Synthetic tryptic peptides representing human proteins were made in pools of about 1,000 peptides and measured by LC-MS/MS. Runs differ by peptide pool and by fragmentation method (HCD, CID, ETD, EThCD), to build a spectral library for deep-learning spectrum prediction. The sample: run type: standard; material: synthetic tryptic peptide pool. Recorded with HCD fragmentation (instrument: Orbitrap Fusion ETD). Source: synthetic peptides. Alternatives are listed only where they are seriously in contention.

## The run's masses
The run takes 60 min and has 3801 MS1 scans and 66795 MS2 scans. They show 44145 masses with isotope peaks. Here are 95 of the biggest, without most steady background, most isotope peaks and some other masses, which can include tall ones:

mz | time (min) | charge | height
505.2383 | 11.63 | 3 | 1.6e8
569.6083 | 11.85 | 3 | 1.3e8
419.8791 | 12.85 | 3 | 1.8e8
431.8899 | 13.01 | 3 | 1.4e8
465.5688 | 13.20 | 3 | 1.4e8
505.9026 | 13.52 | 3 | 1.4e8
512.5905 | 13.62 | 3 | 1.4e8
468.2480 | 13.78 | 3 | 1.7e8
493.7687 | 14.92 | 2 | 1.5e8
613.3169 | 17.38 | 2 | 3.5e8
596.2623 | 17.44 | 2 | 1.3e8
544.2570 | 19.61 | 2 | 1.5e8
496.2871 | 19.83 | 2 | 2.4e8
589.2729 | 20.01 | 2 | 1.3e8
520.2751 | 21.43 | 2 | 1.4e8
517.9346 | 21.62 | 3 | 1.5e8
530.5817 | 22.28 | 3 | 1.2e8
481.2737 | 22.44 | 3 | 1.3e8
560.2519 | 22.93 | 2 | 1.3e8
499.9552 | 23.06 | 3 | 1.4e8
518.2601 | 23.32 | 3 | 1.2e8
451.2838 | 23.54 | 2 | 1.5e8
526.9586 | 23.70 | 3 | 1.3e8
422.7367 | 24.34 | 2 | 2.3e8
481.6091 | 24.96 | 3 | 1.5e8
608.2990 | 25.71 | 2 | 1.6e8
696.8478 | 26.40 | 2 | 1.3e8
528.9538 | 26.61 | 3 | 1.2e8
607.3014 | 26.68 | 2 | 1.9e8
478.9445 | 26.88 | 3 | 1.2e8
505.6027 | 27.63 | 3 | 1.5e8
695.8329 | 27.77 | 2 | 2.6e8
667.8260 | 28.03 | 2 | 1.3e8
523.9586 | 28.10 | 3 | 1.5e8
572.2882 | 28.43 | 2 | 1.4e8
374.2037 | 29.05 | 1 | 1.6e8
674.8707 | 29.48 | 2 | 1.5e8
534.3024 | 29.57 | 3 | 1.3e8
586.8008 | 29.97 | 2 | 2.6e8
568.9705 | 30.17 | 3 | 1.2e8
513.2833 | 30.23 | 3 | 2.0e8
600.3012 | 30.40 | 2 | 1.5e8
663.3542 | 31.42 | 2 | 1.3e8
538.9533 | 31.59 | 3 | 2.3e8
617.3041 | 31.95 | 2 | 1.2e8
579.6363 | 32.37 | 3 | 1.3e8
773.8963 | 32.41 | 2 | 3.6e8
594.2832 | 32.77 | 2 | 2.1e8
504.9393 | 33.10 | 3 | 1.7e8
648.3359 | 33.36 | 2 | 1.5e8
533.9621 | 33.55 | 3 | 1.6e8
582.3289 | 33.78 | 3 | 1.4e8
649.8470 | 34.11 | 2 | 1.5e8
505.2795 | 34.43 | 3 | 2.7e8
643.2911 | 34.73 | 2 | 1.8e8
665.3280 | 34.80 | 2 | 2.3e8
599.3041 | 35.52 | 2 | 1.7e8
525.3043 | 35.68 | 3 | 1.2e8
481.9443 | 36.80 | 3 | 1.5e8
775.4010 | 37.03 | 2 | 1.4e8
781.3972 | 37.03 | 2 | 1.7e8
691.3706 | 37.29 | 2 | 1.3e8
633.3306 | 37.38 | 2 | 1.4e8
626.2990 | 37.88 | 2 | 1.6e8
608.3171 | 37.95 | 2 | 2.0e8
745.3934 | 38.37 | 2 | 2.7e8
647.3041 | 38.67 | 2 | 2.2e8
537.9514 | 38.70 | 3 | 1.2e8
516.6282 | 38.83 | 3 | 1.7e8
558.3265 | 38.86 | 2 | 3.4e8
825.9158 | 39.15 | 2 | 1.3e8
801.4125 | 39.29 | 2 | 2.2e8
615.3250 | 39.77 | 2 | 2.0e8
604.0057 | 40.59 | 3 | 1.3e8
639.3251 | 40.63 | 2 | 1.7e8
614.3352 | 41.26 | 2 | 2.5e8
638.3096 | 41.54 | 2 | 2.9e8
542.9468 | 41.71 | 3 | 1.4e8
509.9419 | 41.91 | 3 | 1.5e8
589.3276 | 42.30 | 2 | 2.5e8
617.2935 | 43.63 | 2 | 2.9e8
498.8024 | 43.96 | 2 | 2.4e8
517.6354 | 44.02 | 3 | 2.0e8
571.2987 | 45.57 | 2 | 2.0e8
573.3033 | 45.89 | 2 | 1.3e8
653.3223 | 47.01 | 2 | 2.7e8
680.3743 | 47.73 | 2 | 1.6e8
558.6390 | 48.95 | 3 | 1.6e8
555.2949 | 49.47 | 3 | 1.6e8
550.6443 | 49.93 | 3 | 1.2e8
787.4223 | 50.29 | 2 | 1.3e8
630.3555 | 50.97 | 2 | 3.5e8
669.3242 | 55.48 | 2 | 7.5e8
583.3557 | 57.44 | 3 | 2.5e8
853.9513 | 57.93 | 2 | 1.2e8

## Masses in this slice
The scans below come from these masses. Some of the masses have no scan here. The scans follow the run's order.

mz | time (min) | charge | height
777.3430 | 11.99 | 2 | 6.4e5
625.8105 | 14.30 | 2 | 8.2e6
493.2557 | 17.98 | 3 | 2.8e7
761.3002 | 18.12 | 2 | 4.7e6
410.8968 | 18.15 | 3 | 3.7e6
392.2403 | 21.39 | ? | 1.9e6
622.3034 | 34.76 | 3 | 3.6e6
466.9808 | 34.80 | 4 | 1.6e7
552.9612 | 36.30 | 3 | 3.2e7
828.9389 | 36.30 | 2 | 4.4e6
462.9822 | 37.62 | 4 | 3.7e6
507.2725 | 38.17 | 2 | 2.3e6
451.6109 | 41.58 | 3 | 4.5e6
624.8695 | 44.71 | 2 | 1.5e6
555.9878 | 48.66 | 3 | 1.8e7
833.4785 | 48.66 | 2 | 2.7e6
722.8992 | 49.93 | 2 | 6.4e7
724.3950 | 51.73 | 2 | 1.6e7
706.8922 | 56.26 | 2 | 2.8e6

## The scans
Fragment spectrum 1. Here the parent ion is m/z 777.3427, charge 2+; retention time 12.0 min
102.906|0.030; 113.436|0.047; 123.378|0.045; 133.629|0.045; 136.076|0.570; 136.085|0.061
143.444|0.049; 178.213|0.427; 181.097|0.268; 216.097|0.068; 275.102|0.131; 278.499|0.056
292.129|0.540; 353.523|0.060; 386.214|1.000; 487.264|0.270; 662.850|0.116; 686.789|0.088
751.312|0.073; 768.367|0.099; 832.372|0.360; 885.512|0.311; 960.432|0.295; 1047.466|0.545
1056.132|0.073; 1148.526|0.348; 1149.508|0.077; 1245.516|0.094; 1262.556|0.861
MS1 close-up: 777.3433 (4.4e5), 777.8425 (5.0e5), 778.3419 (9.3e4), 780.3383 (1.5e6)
Labelled peaks: no ion series assigned
Leading candidate: no confident match

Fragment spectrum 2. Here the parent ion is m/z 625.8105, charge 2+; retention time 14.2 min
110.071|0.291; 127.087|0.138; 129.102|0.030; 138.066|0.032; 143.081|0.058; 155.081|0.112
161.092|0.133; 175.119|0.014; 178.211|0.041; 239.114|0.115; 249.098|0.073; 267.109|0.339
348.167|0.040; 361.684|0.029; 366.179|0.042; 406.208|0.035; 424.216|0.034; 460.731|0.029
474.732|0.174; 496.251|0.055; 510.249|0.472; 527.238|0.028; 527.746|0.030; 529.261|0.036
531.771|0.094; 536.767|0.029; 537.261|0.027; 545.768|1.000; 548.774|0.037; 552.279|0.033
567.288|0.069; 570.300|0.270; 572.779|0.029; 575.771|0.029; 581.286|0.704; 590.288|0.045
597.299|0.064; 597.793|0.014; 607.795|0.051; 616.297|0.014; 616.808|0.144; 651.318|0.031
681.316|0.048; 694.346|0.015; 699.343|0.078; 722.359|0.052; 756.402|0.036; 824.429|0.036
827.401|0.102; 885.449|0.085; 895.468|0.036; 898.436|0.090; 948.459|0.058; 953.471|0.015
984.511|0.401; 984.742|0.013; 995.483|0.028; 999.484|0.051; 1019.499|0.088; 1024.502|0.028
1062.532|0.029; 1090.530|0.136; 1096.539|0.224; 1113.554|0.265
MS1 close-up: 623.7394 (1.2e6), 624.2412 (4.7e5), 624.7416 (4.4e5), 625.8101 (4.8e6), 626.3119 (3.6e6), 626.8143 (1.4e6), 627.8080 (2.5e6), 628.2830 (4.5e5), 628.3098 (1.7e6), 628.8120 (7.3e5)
Labelled peaks: 545.768: b10++ | 581.286: b11++ | 510.249: b9++ | 984.511: y10 | 267.109: b2 | 110.071: imm. H | 1113.554: y11 | 474.732: b8++ | 616.808: prec-H2O++ | 1090.530: b10 | 161.092: y2 | 239.114: a2 | 1019.499: b9 | 885.449: y9 | 249.098: b2-H2O | 948.459: b8 | 143.081: y2-H2O | 722.359: b6 | 366.179: b3 | 348.167: b3-H2O | 548.774: y11-NH3++ | 756.402: y8 | 529.261: y6 | 651.318: b5 | 1062.532: a10 | 361.684: b6++ | 536.767: b10-H2O++ | 572.779: b11-NH3++ | 537.261: b10-NH3++
Leading candidate: HEVERAPEAAAA
Estimated confidence: very high

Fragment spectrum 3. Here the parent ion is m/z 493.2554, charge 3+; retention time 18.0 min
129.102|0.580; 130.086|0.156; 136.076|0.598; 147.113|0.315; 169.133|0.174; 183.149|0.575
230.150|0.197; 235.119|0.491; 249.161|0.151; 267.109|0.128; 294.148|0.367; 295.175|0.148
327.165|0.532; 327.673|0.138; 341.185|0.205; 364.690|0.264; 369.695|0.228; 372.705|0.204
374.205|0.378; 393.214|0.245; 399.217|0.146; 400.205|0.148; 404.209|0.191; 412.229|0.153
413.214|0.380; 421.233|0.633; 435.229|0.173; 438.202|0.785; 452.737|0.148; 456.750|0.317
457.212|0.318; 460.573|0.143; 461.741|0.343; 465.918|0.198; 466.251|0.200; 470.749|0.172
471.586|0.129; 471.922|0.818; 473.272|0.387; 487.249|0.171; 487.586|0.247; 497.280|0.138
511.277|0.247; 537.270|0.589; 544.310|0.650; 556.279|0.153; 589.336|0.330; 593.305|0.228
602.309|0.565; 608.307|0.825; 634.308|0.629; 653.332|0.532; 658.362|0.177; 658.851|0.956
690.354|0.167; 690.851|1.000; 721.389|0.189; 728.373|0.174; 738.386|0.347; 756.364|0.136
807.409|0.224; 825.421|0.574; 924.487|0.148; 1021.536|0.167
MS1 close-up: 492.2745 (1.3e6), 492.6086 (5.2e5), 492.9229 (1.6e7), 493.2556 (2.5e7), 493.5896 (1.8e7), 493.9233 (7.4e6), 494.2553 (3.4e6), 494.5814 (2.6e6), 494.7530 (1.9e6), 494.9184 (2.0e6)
Labelled peaks: 690.851: y12++ | 658.851: y12-CH4SO++ | 471.922: prec-CH4SO+++ | 634.308: y11++ | 136.076: imm. Y | 129.102: y1-H2O | 183.149: a2 | 825.421: b8 | 602.309: y11-CH4SO++ | 327.165: y5++ | 653.332: y5 | 413.214: b8++ | 294.148: y2 | 738.386: b7 | 461.741: b9++ | 589.336: y5-CH4SO | 457.212: y3 | 147.113: y1 | 511.277: b10++ | 487.586: prec-H2O+++ isotope | 393.214: y3-CH4SO | 593.305: b5-NH3 | 369.695: b7++ | 807.409: b8-H2O | 341.185: b6++ | 230.150: y2-CH4SO | 404.209: b8-H2O++ | 487.249: prec-H2O+++ | 1021.536: b10 | 130.086: y1-NH3 | 556.279: y4 | 452.737: b9-H2O++ | 295.175: y5-CH4SO++ | 327.673: y5++ isotope
Leading candidate: PLERNAGSPVYM(+15.99)K
Estimated confidence: very high

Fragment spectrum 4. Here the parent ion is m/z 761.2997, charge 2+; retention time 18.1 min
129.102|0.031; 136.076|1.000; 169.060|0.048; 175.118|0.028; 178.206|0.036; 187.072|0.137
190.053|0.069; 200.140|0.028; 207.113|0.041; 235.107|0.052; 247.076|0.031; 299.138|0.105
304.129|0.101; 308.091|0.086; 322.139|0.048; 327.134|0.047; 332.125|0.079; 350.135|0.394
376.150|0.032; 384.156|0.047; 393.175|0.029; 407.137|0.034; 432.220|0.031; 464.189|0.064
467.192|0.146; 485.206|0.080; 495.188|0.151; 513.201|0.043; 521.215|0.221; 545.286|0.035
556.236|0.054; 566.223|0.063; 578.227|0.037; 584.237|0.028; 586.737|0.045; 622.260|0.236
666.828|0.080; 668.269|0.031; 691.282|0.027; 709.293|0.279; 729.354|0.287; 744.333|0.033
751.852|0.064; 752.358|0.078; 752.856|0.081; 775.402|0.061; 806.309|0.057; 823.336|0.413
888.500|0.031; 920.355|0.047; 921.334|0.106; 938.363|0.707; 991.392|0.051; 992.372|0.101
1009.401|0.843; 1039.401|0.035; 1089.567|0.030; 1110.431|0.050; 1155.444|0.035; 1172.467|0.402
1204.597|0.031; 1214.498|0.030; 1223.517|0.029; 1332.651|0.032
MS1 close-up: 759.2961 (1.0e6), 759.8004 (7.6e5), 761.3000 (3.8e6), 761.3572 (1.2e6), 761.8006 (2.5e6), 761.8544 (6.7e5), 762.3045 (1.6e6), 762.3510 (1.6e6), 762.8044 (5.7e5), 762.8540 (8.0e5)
Labelled peaks: 136.076: imm. Y | 1009.401: y9 | 938.363: y8 | 823.336: y7 | 1172.467: y10 | 350.135: b3 | 709.293: y6 | 622.260: y5 | 521.215: y4 | 495.188: b4-H2O | 187.072: b2 | 921.334: y8-NH3 | 299.138: internal YY-CO | 992.372: y9-NH3 | 308.091: y2 | 485.206: a4 | 332.125: b3-H2O | 464.189: y3 | 566.223: b5-H2O | 806.309: y7-NH3 | 556.236: a5 | 235.107: internal YA | 991.392: y9-H2O | 322.139: a3 | 169.060: b2-H2O | 384.156: internal GYY | 920.355: y8-H2O | 327.134: internal YY | 586.737: y10++ | 513.201: b4 | 207.113: internal YA-CO | 578.227: y10-NH3++ | 1155.444: y10-NH3 | 668.269: y11++ | 1214.498: b11 | 584.237: b5 | 691.282: y6-H2O
Leading candidate: EGYYADNSTGRC(+57.02)E
Estimated confidence: very high

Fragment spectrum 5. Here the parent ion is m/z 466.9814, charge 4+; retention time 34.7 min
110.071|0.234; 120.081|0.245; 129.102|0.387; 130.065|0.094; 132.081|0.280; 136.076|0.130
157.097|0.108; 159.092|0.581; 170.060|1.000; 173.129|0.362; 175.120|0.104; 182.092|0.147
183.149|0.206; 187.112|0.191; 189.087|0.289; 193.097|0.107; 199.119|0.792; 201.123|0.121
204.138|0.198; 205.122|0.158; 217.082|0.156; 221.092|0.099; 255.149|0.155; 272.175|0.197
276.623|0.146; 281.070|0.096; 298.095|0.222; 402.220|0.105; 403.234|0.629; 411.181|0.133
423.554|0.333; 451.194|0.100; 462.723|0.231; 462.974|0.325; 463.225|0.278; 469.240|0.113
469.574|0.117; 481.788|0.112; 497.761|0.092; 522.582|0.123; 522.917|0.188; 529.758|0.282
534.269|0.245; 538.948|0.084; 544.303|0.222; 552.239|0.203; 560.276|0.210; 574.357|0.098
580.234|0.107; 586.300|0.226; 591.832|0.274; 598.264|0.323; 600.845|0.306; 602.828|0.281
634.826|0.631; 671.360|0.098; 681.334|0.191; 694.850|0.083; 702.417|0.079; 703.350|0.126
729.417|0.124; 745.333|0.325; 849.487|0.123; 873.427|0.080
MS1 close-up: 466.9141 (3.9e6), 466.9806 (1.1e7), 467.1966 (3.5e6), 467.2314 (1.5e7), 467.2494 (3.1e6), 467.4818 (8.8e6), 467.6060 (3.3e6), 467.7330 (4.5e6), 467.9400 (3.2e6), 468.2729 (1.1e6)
Labelled peaks: 634.826: y10++ | 159.092: imm. W | 423.554: y10+++ | 462.974: prec-NH3++++ isotope | 745.333: y5 | 598.264: y4 | 529.758: y8++ | 602.828: y10-CH4SO++ | 463.225: prec-NH3++++ 2nd isotope | 534.269: y4-CH4SO | 120.081: imm. F | 110.071: imm. H | 462.723: prec-NH3++++ | 586.300: y9++ | 560.276: y13+++ | 272.175: a2 | 681.334: y5-CH4SO | 522.917: y12+++ isotope | 411.181: internal LC(+57.02)H | 703.350: y11++ | 522.582: y12+++ | 469.574: y11+++ isotope | 469.240: y11+++ | 175.120: y1 | 451.194: y3 | 671.360: y11-CH4SO++ | 497.761: y8-CH4SO++ | 873.427: y6
Leading candidate: WLC(+57.02)HPLGQKFFM(+15.99)ER
Estimated confidence: very high

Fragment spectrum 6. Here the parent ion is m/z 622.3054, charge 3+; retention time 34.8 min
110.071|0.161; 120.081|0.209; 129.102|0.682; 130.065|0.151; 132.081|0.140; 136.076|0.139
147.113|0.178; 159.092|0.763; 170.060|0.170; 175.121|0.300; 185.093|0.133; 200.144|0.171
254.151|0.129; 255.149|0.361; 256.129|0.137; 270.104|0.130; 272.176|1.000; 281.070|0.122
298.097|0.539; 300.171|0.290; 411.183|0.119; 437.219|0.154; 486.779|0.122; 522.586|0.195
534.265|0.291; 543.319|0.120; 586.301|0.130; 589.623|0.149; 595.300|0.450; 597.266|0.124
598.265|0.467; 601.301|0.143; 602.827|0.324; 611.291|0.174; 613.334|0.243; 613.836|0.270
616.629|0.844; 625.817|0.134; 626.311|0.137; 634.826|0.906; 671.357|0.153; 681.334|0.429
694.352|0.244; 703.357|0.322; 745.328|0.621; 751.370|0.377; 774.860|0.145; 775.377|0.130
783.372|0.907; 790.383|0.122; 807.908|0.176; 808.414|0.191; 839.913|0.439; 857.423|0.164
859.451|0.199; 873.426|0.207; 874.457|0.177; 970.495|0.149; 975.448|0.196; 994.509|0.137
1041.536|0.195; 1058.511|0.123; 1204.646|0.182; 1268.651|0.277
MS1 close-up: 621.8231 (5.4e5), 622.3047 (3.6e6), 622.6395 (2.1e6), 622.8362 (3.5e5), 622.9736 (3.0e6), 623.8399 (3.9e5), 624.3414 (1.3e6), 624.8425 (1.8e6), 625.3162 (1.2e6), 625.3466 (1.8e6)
The same neutral mass as scan 5, in a different charge state and at about the same time. The peaks in common include that scan's y1, y4, y5, y6, y9++, y10++, y11++ and y12+++.
Labelled peaks: 272.176: a2 | 783.372: y12++ | 634.826: y10++ | 616.629: prec-NH3+++ | 159.092: imm. W | 745.328: y5 | 298.097: internal C(+57.02)H | 598.265: y4 | 839.913: y13++ | 681.334: y5-CH4SO | 751.370: y12-CH4SO++ | 602.827: y10-CH4SO++ | 703.357: y11++ | 175.121: y1 | 534.265: y4-CH4SO | 300.171: b2 | 1268.651: y10 | 694.352: y11-H2O++ | 120.081: imm. F | 873.426: y6 | 975.448: b8-NH3 | 522.586: y12+++ | 808.414: y13-CH4SO++ isotope | 1204.646: y10-CH4SO | 807.908: y13-CH4SO++ | 110.071: imm. H | 437.219: y6++ | 671.357: y11-CH4SO++ | 774.860: y12-NH3++ | 626.311: y10-NH3++ | 994.509: y8-CH4SO | 625.817: b10-NH3++ | 270.104: internal C(+57.02)H-CO | 586.301: y9++ | 597.266: b4 | 1058.511: y8 | 411.183: internal LC(+57.02)H
Leading candidate: WLC(+57.02)HPLGQKFFM(+15.99)ER
Estimated confidence: very high

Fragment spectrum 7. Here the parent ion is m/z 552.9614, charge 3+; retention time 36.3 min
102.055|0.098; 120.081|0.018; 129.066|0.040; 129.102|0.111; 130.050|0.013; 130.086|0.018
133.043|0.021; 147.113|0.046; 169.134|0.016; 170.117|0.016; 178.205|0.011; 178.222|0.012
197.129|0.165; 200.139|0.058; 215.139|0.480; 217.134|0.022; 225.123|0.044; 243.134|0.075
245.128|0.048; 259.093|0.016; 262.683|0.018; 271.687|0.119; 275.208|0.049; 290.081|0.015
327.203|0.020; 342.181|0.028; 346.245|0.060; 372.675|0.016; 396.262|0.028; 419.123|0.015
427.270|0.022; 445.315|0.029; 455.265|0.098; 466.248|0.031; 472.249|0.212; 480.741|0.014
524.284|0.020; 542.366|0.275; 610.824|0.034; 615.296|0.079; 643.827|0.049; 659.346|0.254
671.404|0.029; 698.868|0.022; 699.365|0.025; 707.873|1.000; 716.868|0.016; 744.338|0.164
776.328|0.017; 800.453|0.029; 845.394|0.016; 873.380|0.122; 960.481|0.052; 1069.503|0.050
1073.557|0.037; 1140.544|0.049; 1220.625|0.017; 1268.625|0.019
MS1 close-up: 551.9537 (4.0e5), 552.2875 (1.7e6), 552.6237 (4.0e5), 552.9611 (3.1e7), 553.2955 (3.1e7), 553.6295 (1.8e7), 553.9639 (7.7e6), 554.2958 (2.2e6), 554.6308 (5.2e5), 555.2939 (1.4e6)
Labelled peaks: 707.873: y12++ | 215.139: a2 | 542.366: y5 | 659.346: y11++ | 472.249: y12+++ | 197.129: internal PV | 744.338: internal PPFIC(+57.02)E | 271.687: y5++ | 129.102: y1-H2O | 455.265: internal IPPF | 102.055: a1 | 615.296: internal PPFIC(+57.02) | 243.134: b2 | 346.245: y3 | 200.139: internal AK | 960.481: y8 | 275.208: y2 | 245.128: internal PF | 147.113: y1 | 225.123: b2-H2O | 1073.557: y9 | 610.824: y10++ | 445.315: y4 | 671.404: y6 | 800.453: y7 | 396.262: internal PVAK | 342.181: internal PPF | 699.365: y12-NH3++ | 698.868: y12-H2O++ | 217.134: internal PF-CO | 133.043: imm. C(cam) | 327.203: y6-H2O++ | 120.081: imm. F | 130.086: y1-NH3 | 1220.625: y10 | 776.328: internal PFIC(+57.02)EE | 169.134: internal PV-CO | 259.093: internal EE | 290.081: internal C(+57.02)E | 419.123: internal C(+57.02)EE | 480.741: y8++
Leading candidate: EIPPFIC(+57.02)EEPVAKK
Estimated confidence: very high

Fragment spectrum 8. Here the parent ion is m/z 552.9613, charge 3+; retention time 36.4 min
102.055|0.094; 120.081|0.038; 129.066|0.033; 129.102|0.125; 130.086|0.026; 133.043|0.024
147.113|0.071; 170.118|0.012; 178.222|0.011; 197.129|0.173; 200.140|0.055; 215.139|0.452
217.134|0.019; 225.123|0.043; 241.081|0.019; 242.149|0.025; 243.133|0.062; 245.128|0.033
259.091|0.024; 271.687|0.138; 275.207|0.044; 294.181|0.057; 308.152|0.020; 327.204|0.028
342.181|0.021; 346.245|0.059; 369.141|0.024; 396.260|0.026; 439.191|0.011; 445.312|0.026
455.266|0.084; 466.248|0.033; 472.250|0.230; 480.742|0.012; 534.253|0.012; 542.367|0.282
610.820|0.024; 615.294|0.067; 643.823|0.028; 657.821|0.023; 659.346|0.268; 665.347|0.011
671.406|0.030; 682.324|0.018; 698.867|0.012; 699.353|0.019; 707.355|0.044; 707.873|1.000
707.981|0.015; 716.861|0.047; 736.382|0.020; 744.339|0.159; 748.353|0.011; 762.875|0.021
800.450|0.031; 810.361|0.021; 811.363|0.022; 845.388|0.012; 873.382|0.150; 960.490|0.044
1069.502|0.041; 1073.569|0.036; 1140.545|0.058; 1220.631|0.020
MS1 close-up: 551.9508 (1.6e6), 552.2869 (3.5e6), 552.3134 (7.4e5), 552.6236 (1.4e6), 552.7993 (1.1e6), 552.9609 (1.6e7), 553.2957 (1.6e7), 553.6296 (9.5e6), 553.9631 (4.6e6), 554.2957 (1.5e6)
The same precursor as scan 7 and at about the same time. Recurring here: scan 7's y8, y8++, y9, y10, y10++, y11++, y12++ and y12+++.
Labelled peaks: 707.873: y12++ | 215.139: a2 | 542.367: y5 | 659.346: y11++ | 472.250: y12+++ | 197.129: internal PV | 744.339: internal PPFIC(+57.02)E | 271.687: y5++ | 129.102: y1-H2O | 102.055: a1 | 455.266: internal IPPF | 147.113: y1 | 615.294: internal PPFIC(+57.02) | 243.133: b2 | 346.245: y3 | 200.140: internal AK | 275.207: y2 | 960.490: y8 | 225.123: b2-H2O | 120.081: imm. F | 1073.569: y9 | 245.128: internal PF | 800.450: y7 | 671.406: y6 | 327.204: y6-H2O++ | 396.260: internal PVAK | 445.312: y4 | 130.086: y1-NH3 | 259.091: internal EE | 133.043: imm. C(cam) | 610.820: y10++ | 342.181: internal PPF | 1220.631: y10 | 241.081: internal EE-H2O | 699.353: y12-NH3++ | 217.134: internal PF-CO | 480.742: y8++ | 698.867: y12-H2O++
Leading candidate: EIPPFIC(+57.02)EEPVAKK
Estimated confidence: very high

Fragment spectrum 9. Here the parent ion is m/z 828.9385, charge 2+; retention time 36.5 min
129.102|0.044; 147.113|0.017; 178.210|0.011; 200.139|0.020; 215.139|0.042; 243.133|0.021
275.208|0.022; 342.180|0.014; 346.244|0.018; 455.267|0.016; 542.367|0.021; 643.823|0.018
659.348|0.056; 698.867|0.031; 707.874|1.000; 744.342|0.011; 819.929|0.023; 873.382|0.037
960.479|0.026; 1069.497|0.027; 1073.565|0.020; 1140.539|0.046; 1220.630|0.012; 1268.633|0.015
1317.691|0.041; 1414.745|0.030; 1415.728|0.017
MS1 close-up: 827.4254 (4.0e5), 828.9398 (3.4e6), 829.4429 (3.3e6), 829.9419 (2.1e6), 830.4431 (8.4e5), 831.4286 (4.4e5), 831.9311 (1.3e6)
Same neutral mass as scan 7, in a different charge state and at about the same time. The peaks in common include scan 7's y2, y3, y5, y8, y9, y10, y11++ and y12++.
Labelled peaks: 707.874: y12++ | 659.348: y11++ | 129.102: y1-H2O | 215.139: a2 | 1317.691: y11 | 698.867: y12-H2O++ | 1414.745: y12 | 960.479: y8 | 819.929: prec-H2O++ | 275.208: y2 | 542.367: y5 | 243.133: b2 | 200.139: internal AK | 1073.565: y9 | 346.244: y3 | 147.113: y1 | 1415.728: y12 isotope | 455.267: internal IPPF | 342.180: internal PPF | 1220.630: y10 | 744.342: internal PPFIC(+57.02)E
Leading candidate: EIPPFIC(+57.02)EEPVAKK
Estimated confidence: very high

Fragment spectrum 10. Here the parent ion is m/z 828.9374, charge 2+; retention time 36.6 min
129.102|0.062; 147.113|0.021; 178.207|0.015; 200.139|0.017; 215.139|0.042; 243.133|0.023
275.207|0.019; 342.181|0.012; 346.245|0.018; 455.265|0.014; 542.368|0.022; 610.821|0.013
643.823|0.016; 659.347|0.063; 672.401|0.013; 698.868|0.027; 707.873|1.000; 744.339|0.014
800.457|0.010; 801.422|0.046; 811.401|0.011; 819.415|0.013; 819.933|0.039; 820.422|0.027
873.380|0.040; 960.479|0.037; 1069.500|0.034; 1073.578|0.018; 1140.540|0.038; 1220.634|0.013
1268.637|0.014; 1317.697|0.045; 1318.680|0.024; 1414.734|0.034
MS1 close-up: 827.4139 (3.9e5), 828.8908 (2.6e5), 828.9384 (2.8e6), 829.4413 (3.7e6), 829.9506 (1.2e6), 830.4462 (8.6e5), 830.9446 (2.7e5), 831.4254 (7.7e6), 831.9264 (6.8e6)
The same neutral mass as scan 8, at another charge and at about the same time. Recurring here: scan 8's y5, y7, y8, y9, y10, y10++, y11++ and y12++.
Labelled peaks: 707.873: y12++ | 659.347: y11++ | 129.102: y1-H2O | 1317.697: y11 | 215.139: a2 | 819.933: prec-H2O++ | 960.479: y8 | 1414.734: y12 | 698.868: y12-H2O++ | 820.422: prec-NH3++ | 1318.680: y11 isotope | 243.133: b2 | 542.368: y5 | 147.113: y1 | 275.207: y2 | 1073.578: y9 | 346.245: y3 | 200.139: internal AK | 744.339: internal PPFIC(+57.02)E | 455.265: internal IPPF | 610.821: y10++ | 1220.634: y10 | 342.181: internal PPF | 800.457: y7
Leading candidate: EIPPFIC(+57.02)EEPVAKK
Estimated confidence: very high

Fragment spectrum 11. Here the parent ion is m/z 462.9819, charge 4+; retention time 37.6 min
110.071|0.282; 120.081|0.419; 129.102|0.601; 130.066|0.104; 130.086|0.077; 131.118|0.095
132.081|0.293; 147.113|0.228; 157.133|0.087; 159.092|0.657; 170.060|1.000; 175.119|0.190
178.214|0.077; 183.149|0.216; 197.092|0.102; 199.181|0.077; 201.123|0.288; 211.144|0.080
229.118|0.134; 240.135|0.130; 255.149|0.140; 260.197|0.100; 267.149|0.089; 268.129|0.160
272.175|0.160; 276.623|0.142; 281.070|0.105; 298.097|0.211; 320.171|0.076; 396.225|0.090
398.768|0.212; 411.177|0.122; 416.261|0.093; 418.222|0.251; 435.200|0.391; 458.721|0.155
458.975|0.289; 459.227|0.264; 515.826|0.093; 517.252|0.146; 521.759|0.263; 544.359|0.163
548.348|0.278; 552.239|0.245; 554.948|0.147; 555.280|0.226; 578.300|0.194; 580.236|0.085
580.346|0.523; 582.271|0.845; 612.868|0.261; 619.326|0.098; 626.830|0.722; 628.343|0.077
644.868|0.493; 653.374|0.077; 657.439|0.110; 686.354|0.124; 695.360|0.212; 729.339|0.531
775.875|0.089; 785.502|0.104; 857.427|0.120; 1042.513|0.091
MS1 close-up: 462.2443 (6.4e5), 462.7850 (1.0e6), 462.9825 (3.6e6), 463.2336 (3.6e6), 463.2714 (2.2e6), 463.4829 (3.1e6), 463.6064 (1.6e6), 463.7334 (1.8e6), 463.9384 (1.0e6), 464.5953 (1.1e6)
Relative to scan 6, the neutral mass is about 16.00 Da lighter. Recurring here: that scan's y1. Shifted by that mass, divided by the ion's charge: scan 6's y4 to 582.271, y5 to 729.339, y6 to 857.427, y8 to 1042.513, y9++ to 578.300.
Labelled peaks: 582.271: y4 | 626.830: y10++ | 159.092: imm. W | 729.339: y5 | 120.081: imm. F | 435.200: y3 | 458.975: prec-NH3++++ isotope | 110.071: imm. H | 459.227: prec-NH3++++ 2nd isotope | 521.759: y8++ | 418.222: y10+++ | 555.280: y13+++ isotope | 183.149: internal PL-CO | 695.360: y11++ | 298.097: internal C(+57.02)H | 578.300: y9++ | 175.119: y1 | 272.175: a2 | 458.721: prec-NH3++++ | 554.948: y13+++ | 517.252: y12+++ | 686.354: y11-H2O++ | 411.177: internal LC(+57.02)H | 857.427: y6 | 1042.513: y8 | 396.225: internal PLGQ | 211.144: internal PL
Leading candidate: WLC(+57.02)HPLGQKFFMER
Estimated confidence: very high

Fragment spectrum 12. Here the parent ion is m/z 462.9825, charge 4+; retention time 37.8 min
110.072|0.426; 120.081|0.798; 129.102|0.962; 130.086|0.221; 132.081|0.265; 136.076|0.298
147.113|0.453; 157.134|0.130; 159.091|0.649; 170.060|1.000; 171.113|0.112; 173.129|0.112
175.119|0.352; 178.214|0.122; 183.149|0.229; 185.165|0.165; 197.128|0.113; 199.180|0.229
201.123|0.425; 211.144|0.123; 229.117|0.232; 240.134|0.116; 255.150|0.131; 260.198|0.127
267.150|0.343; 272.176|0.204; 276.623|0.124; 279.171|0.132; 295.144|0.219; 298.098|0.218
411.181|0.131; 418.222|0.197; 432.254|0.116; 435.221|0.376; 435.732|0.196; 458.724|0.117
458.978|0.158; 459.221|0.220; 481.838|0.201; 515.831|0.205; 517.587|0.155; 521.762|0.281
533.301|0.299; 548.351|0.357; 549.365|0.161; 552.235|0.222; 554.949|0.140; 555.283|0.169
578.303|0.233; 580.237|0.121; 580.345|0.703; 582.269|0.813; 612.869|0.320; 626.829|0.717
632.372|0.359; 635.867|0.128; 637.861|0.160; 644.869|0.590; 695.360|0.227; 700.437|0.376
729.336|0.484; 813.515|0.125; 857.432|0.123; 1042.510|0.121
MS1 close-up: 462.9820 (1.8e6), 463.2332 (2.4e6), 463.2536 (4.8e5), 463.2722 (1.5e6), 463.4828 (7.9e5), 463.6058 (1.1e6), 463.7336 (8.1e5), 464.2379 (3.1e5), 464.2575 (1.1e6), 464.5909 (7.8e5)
Same precursor as scan 11 and at about the same time. Recurring here: that scan's y6, y8, y8++, y9++, y10++, y10+++, y11++ and y13+++.
Labelled peaks: 582.269: y4 | 120.081: imm. F | 626.829: y10++ | 159.091: imm. W | 729.336: y5 | 110.072: imm. H | 175.119: y1 | 521.762: y8++ | 578.303: y9++ | 695.360: y11++ | 272.176: a2 | 418.222: y10+++ | 555.283: y13+++ isotope | 458.978: prec-NH3++++ isotope | 554.949: y13+++ | 411.181: internal LC(+57.02)H | 857.432: y6 | 1042.510: y8 | 458.724: prec-NH3++++
Leading candidate: WLC(+57.02)HPLGQKFFMER
Estimated confidence: very high

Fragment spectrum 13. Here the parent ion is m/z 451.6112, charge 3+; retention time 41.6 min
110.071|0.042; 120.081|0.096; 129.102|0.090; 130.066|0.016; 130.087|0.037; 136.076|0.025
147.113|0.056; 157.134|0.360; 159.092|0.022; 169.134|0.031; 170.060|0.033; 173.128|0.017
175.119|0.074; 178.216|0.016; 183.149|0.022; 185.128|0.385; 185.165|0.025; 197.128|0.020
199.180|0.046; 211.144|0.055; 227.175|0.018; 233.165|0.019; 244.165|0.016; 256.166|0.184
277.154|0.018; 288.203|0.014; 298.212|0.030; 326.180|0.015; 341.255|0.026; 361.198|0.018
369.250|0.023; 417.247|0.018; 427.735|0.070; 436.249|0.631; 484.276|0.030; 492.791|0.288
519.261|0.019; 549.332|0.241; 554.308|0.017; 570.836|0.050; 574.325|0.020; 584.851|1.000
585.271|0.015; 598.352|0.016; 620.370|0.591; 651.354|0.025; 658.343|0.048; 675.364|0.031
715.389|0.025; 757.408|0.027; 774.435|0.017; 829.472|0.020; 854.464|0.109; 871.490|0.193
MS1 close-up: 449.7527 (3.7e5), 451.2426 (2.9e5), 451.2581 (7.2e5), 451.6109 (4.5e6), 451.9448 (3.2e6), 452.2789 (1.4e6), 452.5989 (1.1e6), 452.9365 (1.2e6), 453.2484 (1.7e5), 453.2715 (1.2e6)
Labelled peaks: 584.851: y10++ | 436.249: y7++ | 620.370: y11++ | 185.128: b2 | 157.134: a2 | 492.791: y8++ | 549.332: y9++ | 871.490: y7 | 256.166: b3 | 854.464: y7-NH3 | 175.119: y1 | 427.735: y7-NH3++ | 211.144: internal LP | 658.343: y5-NH3 | 199.180: internal LL-CO | 169.134: internal PV-CO | 675.364: y5 | 298.212: internal ALL | 484.276: y8-NH3++ | 757.408: y6-NH3 | 341.255: a4 | 369.250: b4 | 159.092: imm. W | 183.149: internal LP-CO | 197.128: internal PV | 574.325: y4 | 227.175: internal LL | 361.198: y2 | 774.435: y6
Leading candidate: LAALLPVTGRWR
Estimated confidence: very high

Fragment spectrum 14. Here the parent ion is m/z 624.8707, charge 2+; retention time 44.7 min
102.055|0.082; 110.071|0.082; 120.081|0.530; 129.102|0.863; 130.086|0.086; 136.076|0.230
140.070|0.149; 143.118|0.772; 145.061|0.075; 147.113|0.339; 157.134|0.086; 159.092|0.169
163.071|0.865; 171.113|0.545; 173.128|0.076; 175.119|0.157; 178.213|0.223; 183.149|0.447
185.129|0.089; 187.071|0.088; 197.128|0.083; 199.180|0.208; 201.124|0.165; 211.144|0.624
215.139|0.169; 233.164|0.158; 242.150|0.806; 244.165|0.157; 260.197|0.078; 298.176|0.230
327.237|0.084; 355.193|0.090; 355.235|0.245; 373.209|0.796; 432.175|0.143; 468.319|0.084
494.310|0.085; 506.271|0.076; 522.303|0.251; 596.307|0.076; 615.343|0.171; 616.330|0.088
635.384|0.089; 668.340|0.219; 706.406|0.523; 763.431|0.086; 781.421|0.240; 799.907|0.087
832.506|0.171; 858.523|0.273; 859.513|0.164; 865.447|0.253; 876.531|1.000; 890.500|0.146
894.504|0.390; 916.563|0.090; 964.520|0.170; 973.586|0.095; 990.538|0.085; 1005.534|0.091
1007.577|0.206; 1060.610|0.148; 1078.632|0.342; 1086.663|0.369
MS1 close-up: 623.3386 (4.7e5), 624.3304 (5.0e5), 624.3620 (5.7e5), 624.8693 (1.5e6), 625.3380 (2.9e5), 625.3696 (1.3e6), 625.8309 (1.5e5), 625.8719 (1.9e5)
Labelled peaks: 876.531: b9 | 163.071: y2 | 242.150: b3 | 373.209: y4 | 143.118: a2 | 211.144: internal PL | 171.113: b2 | 183.149: internal PL-CO | 894.504: y9 | 1086.663: b11 | 1078.632: y11 | 858.523: b9-H2O | 355.235: b4 | 781.421: y8 | 298.176: internal PLS | 668.340: y7 | 201.124: internal LS | 859.513: b9-H2O isotope | 1060.610: y11-H2O | 973.586: b10 | 355.193: y4-H2O | 185.129: internal IA | 157.134: internal IA-CO | 327.237: a4 | 468.319: b5 | 110.071: imm. H | 173.128: internal LS-CO | 145.061: y2-H2O
Leading candidate: GIAIIIHGTPLSG
Estimated confidence: very high

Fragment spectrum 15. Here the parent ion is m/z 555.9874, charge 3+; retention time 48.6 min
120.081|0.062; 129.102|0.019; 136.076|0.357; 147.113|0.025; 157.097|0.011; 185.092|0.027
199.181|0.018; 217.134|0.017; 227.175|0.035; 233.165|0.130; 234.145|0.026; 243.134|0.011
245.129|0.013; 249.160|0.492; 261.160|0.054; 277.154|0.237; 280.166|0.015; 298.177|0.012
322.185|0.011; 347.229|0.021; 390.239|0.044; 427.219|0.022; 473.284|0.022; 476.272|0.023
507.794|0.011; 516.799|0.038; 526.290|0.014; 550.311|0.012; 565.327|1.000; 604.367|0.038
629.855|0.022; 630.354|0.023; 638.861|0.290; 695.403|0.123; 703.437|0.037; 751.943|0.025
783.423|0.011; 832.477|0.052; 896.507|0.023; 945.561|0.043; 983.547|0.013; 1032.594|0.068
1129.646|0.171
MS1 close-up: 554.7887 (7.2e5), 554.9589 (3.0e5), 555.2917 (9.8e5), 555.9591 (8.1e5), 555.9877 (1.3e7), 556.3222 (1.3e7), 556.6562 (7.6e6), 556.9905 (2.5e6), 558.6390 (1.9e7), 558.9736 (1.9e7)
Labelled peaks: 565.327: y10++ | 249.160: a2 | 136.076: imm. Y | 638.861: y11++ | 277.154: b2 | 1129.646: y10 | 233.165: internal LF-CO | 695.403: y12++ | 1032.594: y9 | 120.081: imm. F | 261.160: internal LF | 832.477: y7 | 390.239: b3 | 945.561: y8 | 516.799: y9++ | 604.367: y5 | 703.437: y6 | 227.175: internal LL | 185.092: internal PS | 234.145: y2 | 751.943: y13++ | 147.113: y1 | 476.272: y4 | 630.354: y11-H2O++ isotope | 427.219: internal PSLE | 473.284: y8++ | 629.855: y11-H2O++ | 347.229: y3 | 129.102: y1-H2O | 199.181: internal LL-CO | 217.134: internal FP-CO | 280.166: internal PSL-H2O | 526.290: internal PSLEV | 245.129: internal FP | 550.311: prec-NH3+++ | 298.177: internal PSL | 157.097: internal PS-CO | 243.134: internal LE | 507.794: y9-H2O++
Leading candidate: YLLFPSLEVKELSK
Estimated confidence: very high

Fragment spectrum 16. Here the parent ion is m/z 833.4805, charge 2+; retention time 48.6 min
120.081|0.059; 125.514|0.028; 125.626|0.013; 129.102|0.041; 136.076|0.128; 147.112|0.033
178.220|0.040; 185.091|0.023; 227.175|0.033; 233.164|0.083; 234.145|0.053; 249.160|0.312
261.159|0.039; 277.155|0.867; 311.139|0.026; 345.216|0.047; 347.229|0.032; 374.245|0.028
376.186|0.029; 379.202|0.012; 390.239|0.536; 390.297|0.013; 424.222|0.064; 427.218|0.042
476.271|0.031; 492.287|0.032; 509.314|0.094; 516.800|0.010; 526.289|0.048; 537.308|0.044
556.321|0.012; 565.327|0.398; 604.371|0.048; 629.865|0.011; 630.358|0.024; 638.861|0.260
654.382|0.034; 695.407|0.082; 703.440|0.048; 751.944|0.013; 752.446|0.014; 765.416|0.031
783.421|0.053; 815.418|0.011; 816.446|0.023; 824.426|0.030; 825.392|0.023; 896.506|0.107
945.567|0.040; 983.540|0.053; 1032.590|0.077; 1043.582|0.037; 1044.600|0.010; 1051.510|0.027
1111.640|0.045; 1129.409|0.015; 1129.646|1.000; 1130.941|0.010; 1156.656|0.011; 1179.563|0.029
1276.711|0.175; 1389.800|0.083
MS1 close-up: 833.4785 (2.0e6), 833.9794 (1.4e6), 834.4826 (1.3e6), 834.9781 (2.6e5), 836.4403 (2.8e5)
Same neutral mass as scan 15, at another charge and at about the same time. Recurring here: scan 15's y8, y9, y9++, y10, y10++, y11++, y12++ and y13++.
Labelled peaks: 1129.646: y10 | 277.155: b2 | 390.239: b3 | 565.327: y10++ | 249.160: a2 | 638.861: y11++ | 1276.711: y11 | 136.076: imm. Y | 509.314: a4 | 1389.800: y12 | 233.164: internal LF-CO | 695.407: y12++ | 1032.590: y9 | 120.081: imm. F | 234.145: y2 | 604.371: y5 | 703.440: y6 | 526.289: internal PSLEV | 1111.640: y10-H2O | 537.308: b4 | 427.218: internal PSLE | 129.102: y1-H2O | 945.567: y8 | 261.159: internal LF | 654.382: internal PSLEVK | 147.112: y1 | 227.175: internal LL | 347.229: y3 | 476.271: y4 | 374.245: internal LLF | 185.091: internal PS | 752.446: y13++ isotope | 751.944: y13++ | 556.321: y10-H2O++ | 516.800: y9++
Leading candidate: YLLFPSLEVKELSK
Estimated confidence: very high

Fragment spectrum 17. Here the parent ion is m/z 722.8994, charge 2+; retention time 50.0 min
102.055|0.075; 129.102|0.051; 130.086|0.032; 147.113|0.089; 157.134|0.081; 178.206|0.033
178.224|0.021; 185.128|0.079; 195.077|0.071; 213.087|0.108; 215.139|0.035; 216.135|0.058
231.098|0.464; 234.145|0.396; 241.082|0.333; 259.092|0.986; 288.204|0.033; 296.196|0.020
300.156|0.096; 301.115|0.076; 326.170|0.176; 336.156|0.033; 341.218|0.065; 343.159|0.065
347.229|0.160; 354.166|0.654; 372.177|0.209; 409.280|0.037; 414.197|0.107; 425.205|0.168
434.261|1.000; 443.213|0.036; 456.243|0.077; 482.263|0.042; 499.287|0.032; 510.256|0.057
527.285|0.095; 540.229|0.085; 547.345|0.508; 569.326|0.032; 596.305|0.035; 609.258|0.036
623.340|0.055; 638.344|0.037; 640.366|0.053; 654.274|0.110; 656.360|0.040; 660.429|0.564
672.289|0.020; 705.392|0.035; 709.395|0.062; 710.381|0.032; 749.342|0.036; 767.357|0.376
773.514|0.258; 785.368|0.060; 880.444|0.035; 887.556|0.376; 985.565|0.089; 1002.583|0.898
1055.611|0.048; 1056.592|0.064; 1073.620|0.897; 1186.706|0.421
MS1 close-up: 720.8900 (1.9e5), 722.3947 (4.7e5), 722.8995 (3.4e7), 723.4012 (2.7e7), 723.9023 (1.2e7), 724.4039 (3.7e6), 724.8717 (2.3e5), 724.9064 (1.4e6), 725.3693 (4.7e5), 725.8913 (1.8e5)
Labelled peaks: 434.261: y4 | 259.092: b2 | 1002.583: y9 | 1073.620: y10 | 354.166: b3-H2O | 660.429: y6 | 547.345: y5 | 231.098: a2 | 1186.706: y11 | 234.145: y2 | 887.556: y8 | 767.357: b7-H2O | 241.082: b2-H2O | 773.514: y7 | 372.177: b3 | 425.205: b4-H2O | 347.229: y3 | 654.274: b6-H2O | 414.197: internal LADN | 300.156: internal LAD | 985.565: y9-NH3 | 147.113: y1 | 540.229: b5-H2O | 157.134: internal LA-CO | 185.128: internal LA | 456.243: internal DNLL | 301.115: internal ADN | 102.055: a1 | 343.159: internal DNL | 341.218: internal NLL | 1056.592: y10-NH3 | 785.368: b7 | 216.135: y2-H2O | 129.102: y1-H2O | 1055.611: y10-H2O | 443.213: b4 | 880.444: b8-H2O | 130.086: y1-NH3 | 672.289: b6
Leading candidate: EELADNLLISLSK
Estimated confidence: very high

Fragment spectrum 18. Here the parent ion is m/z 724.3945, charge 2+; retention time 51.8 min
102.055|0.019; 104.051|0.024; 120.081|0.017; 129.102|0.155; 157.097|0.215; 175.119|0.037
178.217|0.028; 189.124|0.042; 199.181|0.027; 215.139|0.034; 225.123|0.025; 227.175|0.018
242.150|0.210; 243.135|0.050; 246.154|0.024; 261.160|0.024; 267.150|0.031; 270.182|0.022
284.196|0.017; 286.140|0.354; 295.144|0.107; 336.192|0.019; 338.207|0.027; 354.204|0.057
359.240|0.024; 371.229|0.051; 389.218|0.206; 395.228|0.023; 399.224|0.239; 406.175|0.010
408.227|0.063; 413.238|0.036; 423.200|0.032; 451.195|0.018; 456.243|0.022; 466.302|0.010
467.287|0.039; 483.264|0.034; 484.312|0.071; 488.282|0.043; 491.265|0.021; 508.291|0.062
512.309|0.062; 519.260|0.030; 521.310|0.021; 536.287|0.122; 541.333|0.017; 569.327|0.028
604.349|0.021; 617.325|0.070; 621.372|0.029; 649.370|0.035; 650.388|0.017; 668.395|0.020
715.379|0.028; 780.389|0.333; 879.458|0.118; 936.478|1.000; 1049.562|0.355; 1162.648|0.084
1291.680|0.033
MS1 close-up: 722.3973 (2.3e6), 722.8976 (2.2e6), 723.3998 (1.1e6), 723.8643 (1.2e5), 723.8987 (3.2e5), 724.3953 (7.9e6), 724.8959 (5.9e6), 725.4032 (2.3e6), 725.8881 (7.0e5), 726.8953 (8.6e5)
Labelled peaks: 936.478: y8 | 1049.562: y9 | 286.140: b3 | 780.389: y6 | 399.224: b4 | 157.097: b2 | 129.102: a2 | 879.458: y7 | 1162.648: y10 | 484.312: a5 | 617.325: y5 | 512.309: b5 | 371.229: a4 | 243.135: internal EL | 488.282: y4 | 413.238: internal ELLG | 215.139: internal EL-CO | 1291.680: y11 | 569.327: b6 | 199.181: internal LL-CO | 225.123: internal EL-H2O | 270.182: internal LGV | 668.395: b7 | 102.055: imm. E | 227.175: internal LL | 650.388: b7-H2O | 541.333: a6 | 284.196: internal LLG
Leading candidate: GVELLGVYERELA
Estimated confidence: very high

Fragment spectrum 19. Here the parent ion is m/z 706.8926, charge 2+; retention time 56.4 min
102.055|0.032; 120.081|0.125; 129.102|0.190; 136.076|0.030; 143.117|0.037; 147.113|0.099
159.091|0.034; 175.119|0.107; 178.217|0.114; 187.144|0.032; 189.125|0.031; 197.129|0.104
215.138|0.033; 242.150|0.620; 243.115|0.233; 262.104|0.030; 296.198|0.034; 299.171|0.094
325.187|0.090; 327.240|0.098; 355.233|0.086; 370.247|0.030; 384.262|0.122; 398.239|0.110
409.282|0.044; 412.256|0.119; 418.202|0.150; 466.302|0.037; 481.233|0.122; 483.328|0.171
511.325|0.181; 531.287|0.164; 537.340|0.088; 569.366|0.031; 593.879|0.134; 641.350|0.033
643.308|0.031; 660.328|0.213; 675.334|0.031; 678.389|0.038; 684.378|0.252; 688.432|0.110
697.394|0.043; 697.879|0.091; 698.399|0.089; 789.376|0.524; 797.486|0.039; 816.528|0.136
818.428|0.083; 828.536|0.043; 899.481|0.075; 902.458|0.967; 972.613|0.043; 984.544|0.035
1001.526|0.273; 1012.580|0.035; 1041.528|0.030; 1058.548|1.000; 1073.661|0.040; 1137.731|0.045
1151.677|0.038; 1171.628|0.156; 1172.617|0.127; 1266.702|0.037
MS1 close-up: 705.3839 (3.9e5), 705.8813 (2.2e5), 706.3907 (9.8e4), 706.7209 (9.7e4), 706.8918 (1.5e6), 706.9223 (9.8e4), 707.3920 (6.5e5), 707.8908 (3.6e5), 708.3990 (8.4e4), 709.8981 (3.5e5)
Labelled peaks: 1058.548: y9 | 902.458: y7 | 242.150: b3 | 789.376: y6 | 1001.526: y8 | 660.328: y5 | 511.325: b6 | 483.328: a6 | 531.287: y4 | 1171.628: y10 | 418.202: y3 | 1172.617: y10 isotope | 384.262: a5 | 412.256: b5 | 327.240: a4 | 697.879: prec-H2O++ | 355.233: b4 | 1151.677: b11 | 1266.702: b12 | 102.055: imm. E | 643.308: y5-NH3 | 1041.528: y9-NH3 | 262.104: y2
Leading candidate: AGLLGVLEELRDQ
Estimated confidence: very high

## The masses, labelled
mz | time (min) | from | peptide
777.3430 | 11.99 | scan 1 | unknown
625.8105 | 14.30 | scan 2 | HEVERAPEAAAA
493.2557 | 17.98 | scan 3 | PLERNAGSPVYM(+15.99)K
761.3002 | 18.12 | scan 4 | EGYYADNSTGRC(+57.02)E
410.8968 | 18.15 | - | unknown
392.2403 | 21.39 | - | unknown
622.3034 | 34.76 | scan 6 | WLC(+57.02)HPLGQKFFM(+15.99)ER
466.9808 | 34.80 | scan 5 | WLC(+57.02)HPLGQKFFM(+15.99)ER
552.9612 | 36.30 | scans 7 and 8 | EIPPFIC(+57.02)EEPVAKK
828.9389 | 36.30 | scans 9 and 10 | EIPPFIC(+57.02)EEPVAKK
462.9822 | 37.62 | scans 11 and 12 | WLC(+57.02)HPLGQKFFMER
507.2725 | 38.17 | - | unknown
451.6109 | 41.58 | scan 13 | LAALLPVTGRWR
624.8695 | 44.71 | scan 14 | GIAIIIHGTPLSG
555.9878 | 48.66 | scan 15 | YLLFPSLEVKELSK
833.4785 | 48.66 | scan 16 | YLLFPSLEVKELSK
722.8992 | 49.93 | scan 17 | EELADNLLISLSK
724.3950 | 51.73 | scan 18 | GVELLGVYERELA
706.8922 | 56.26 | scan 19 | AGLLGVLEELRDQ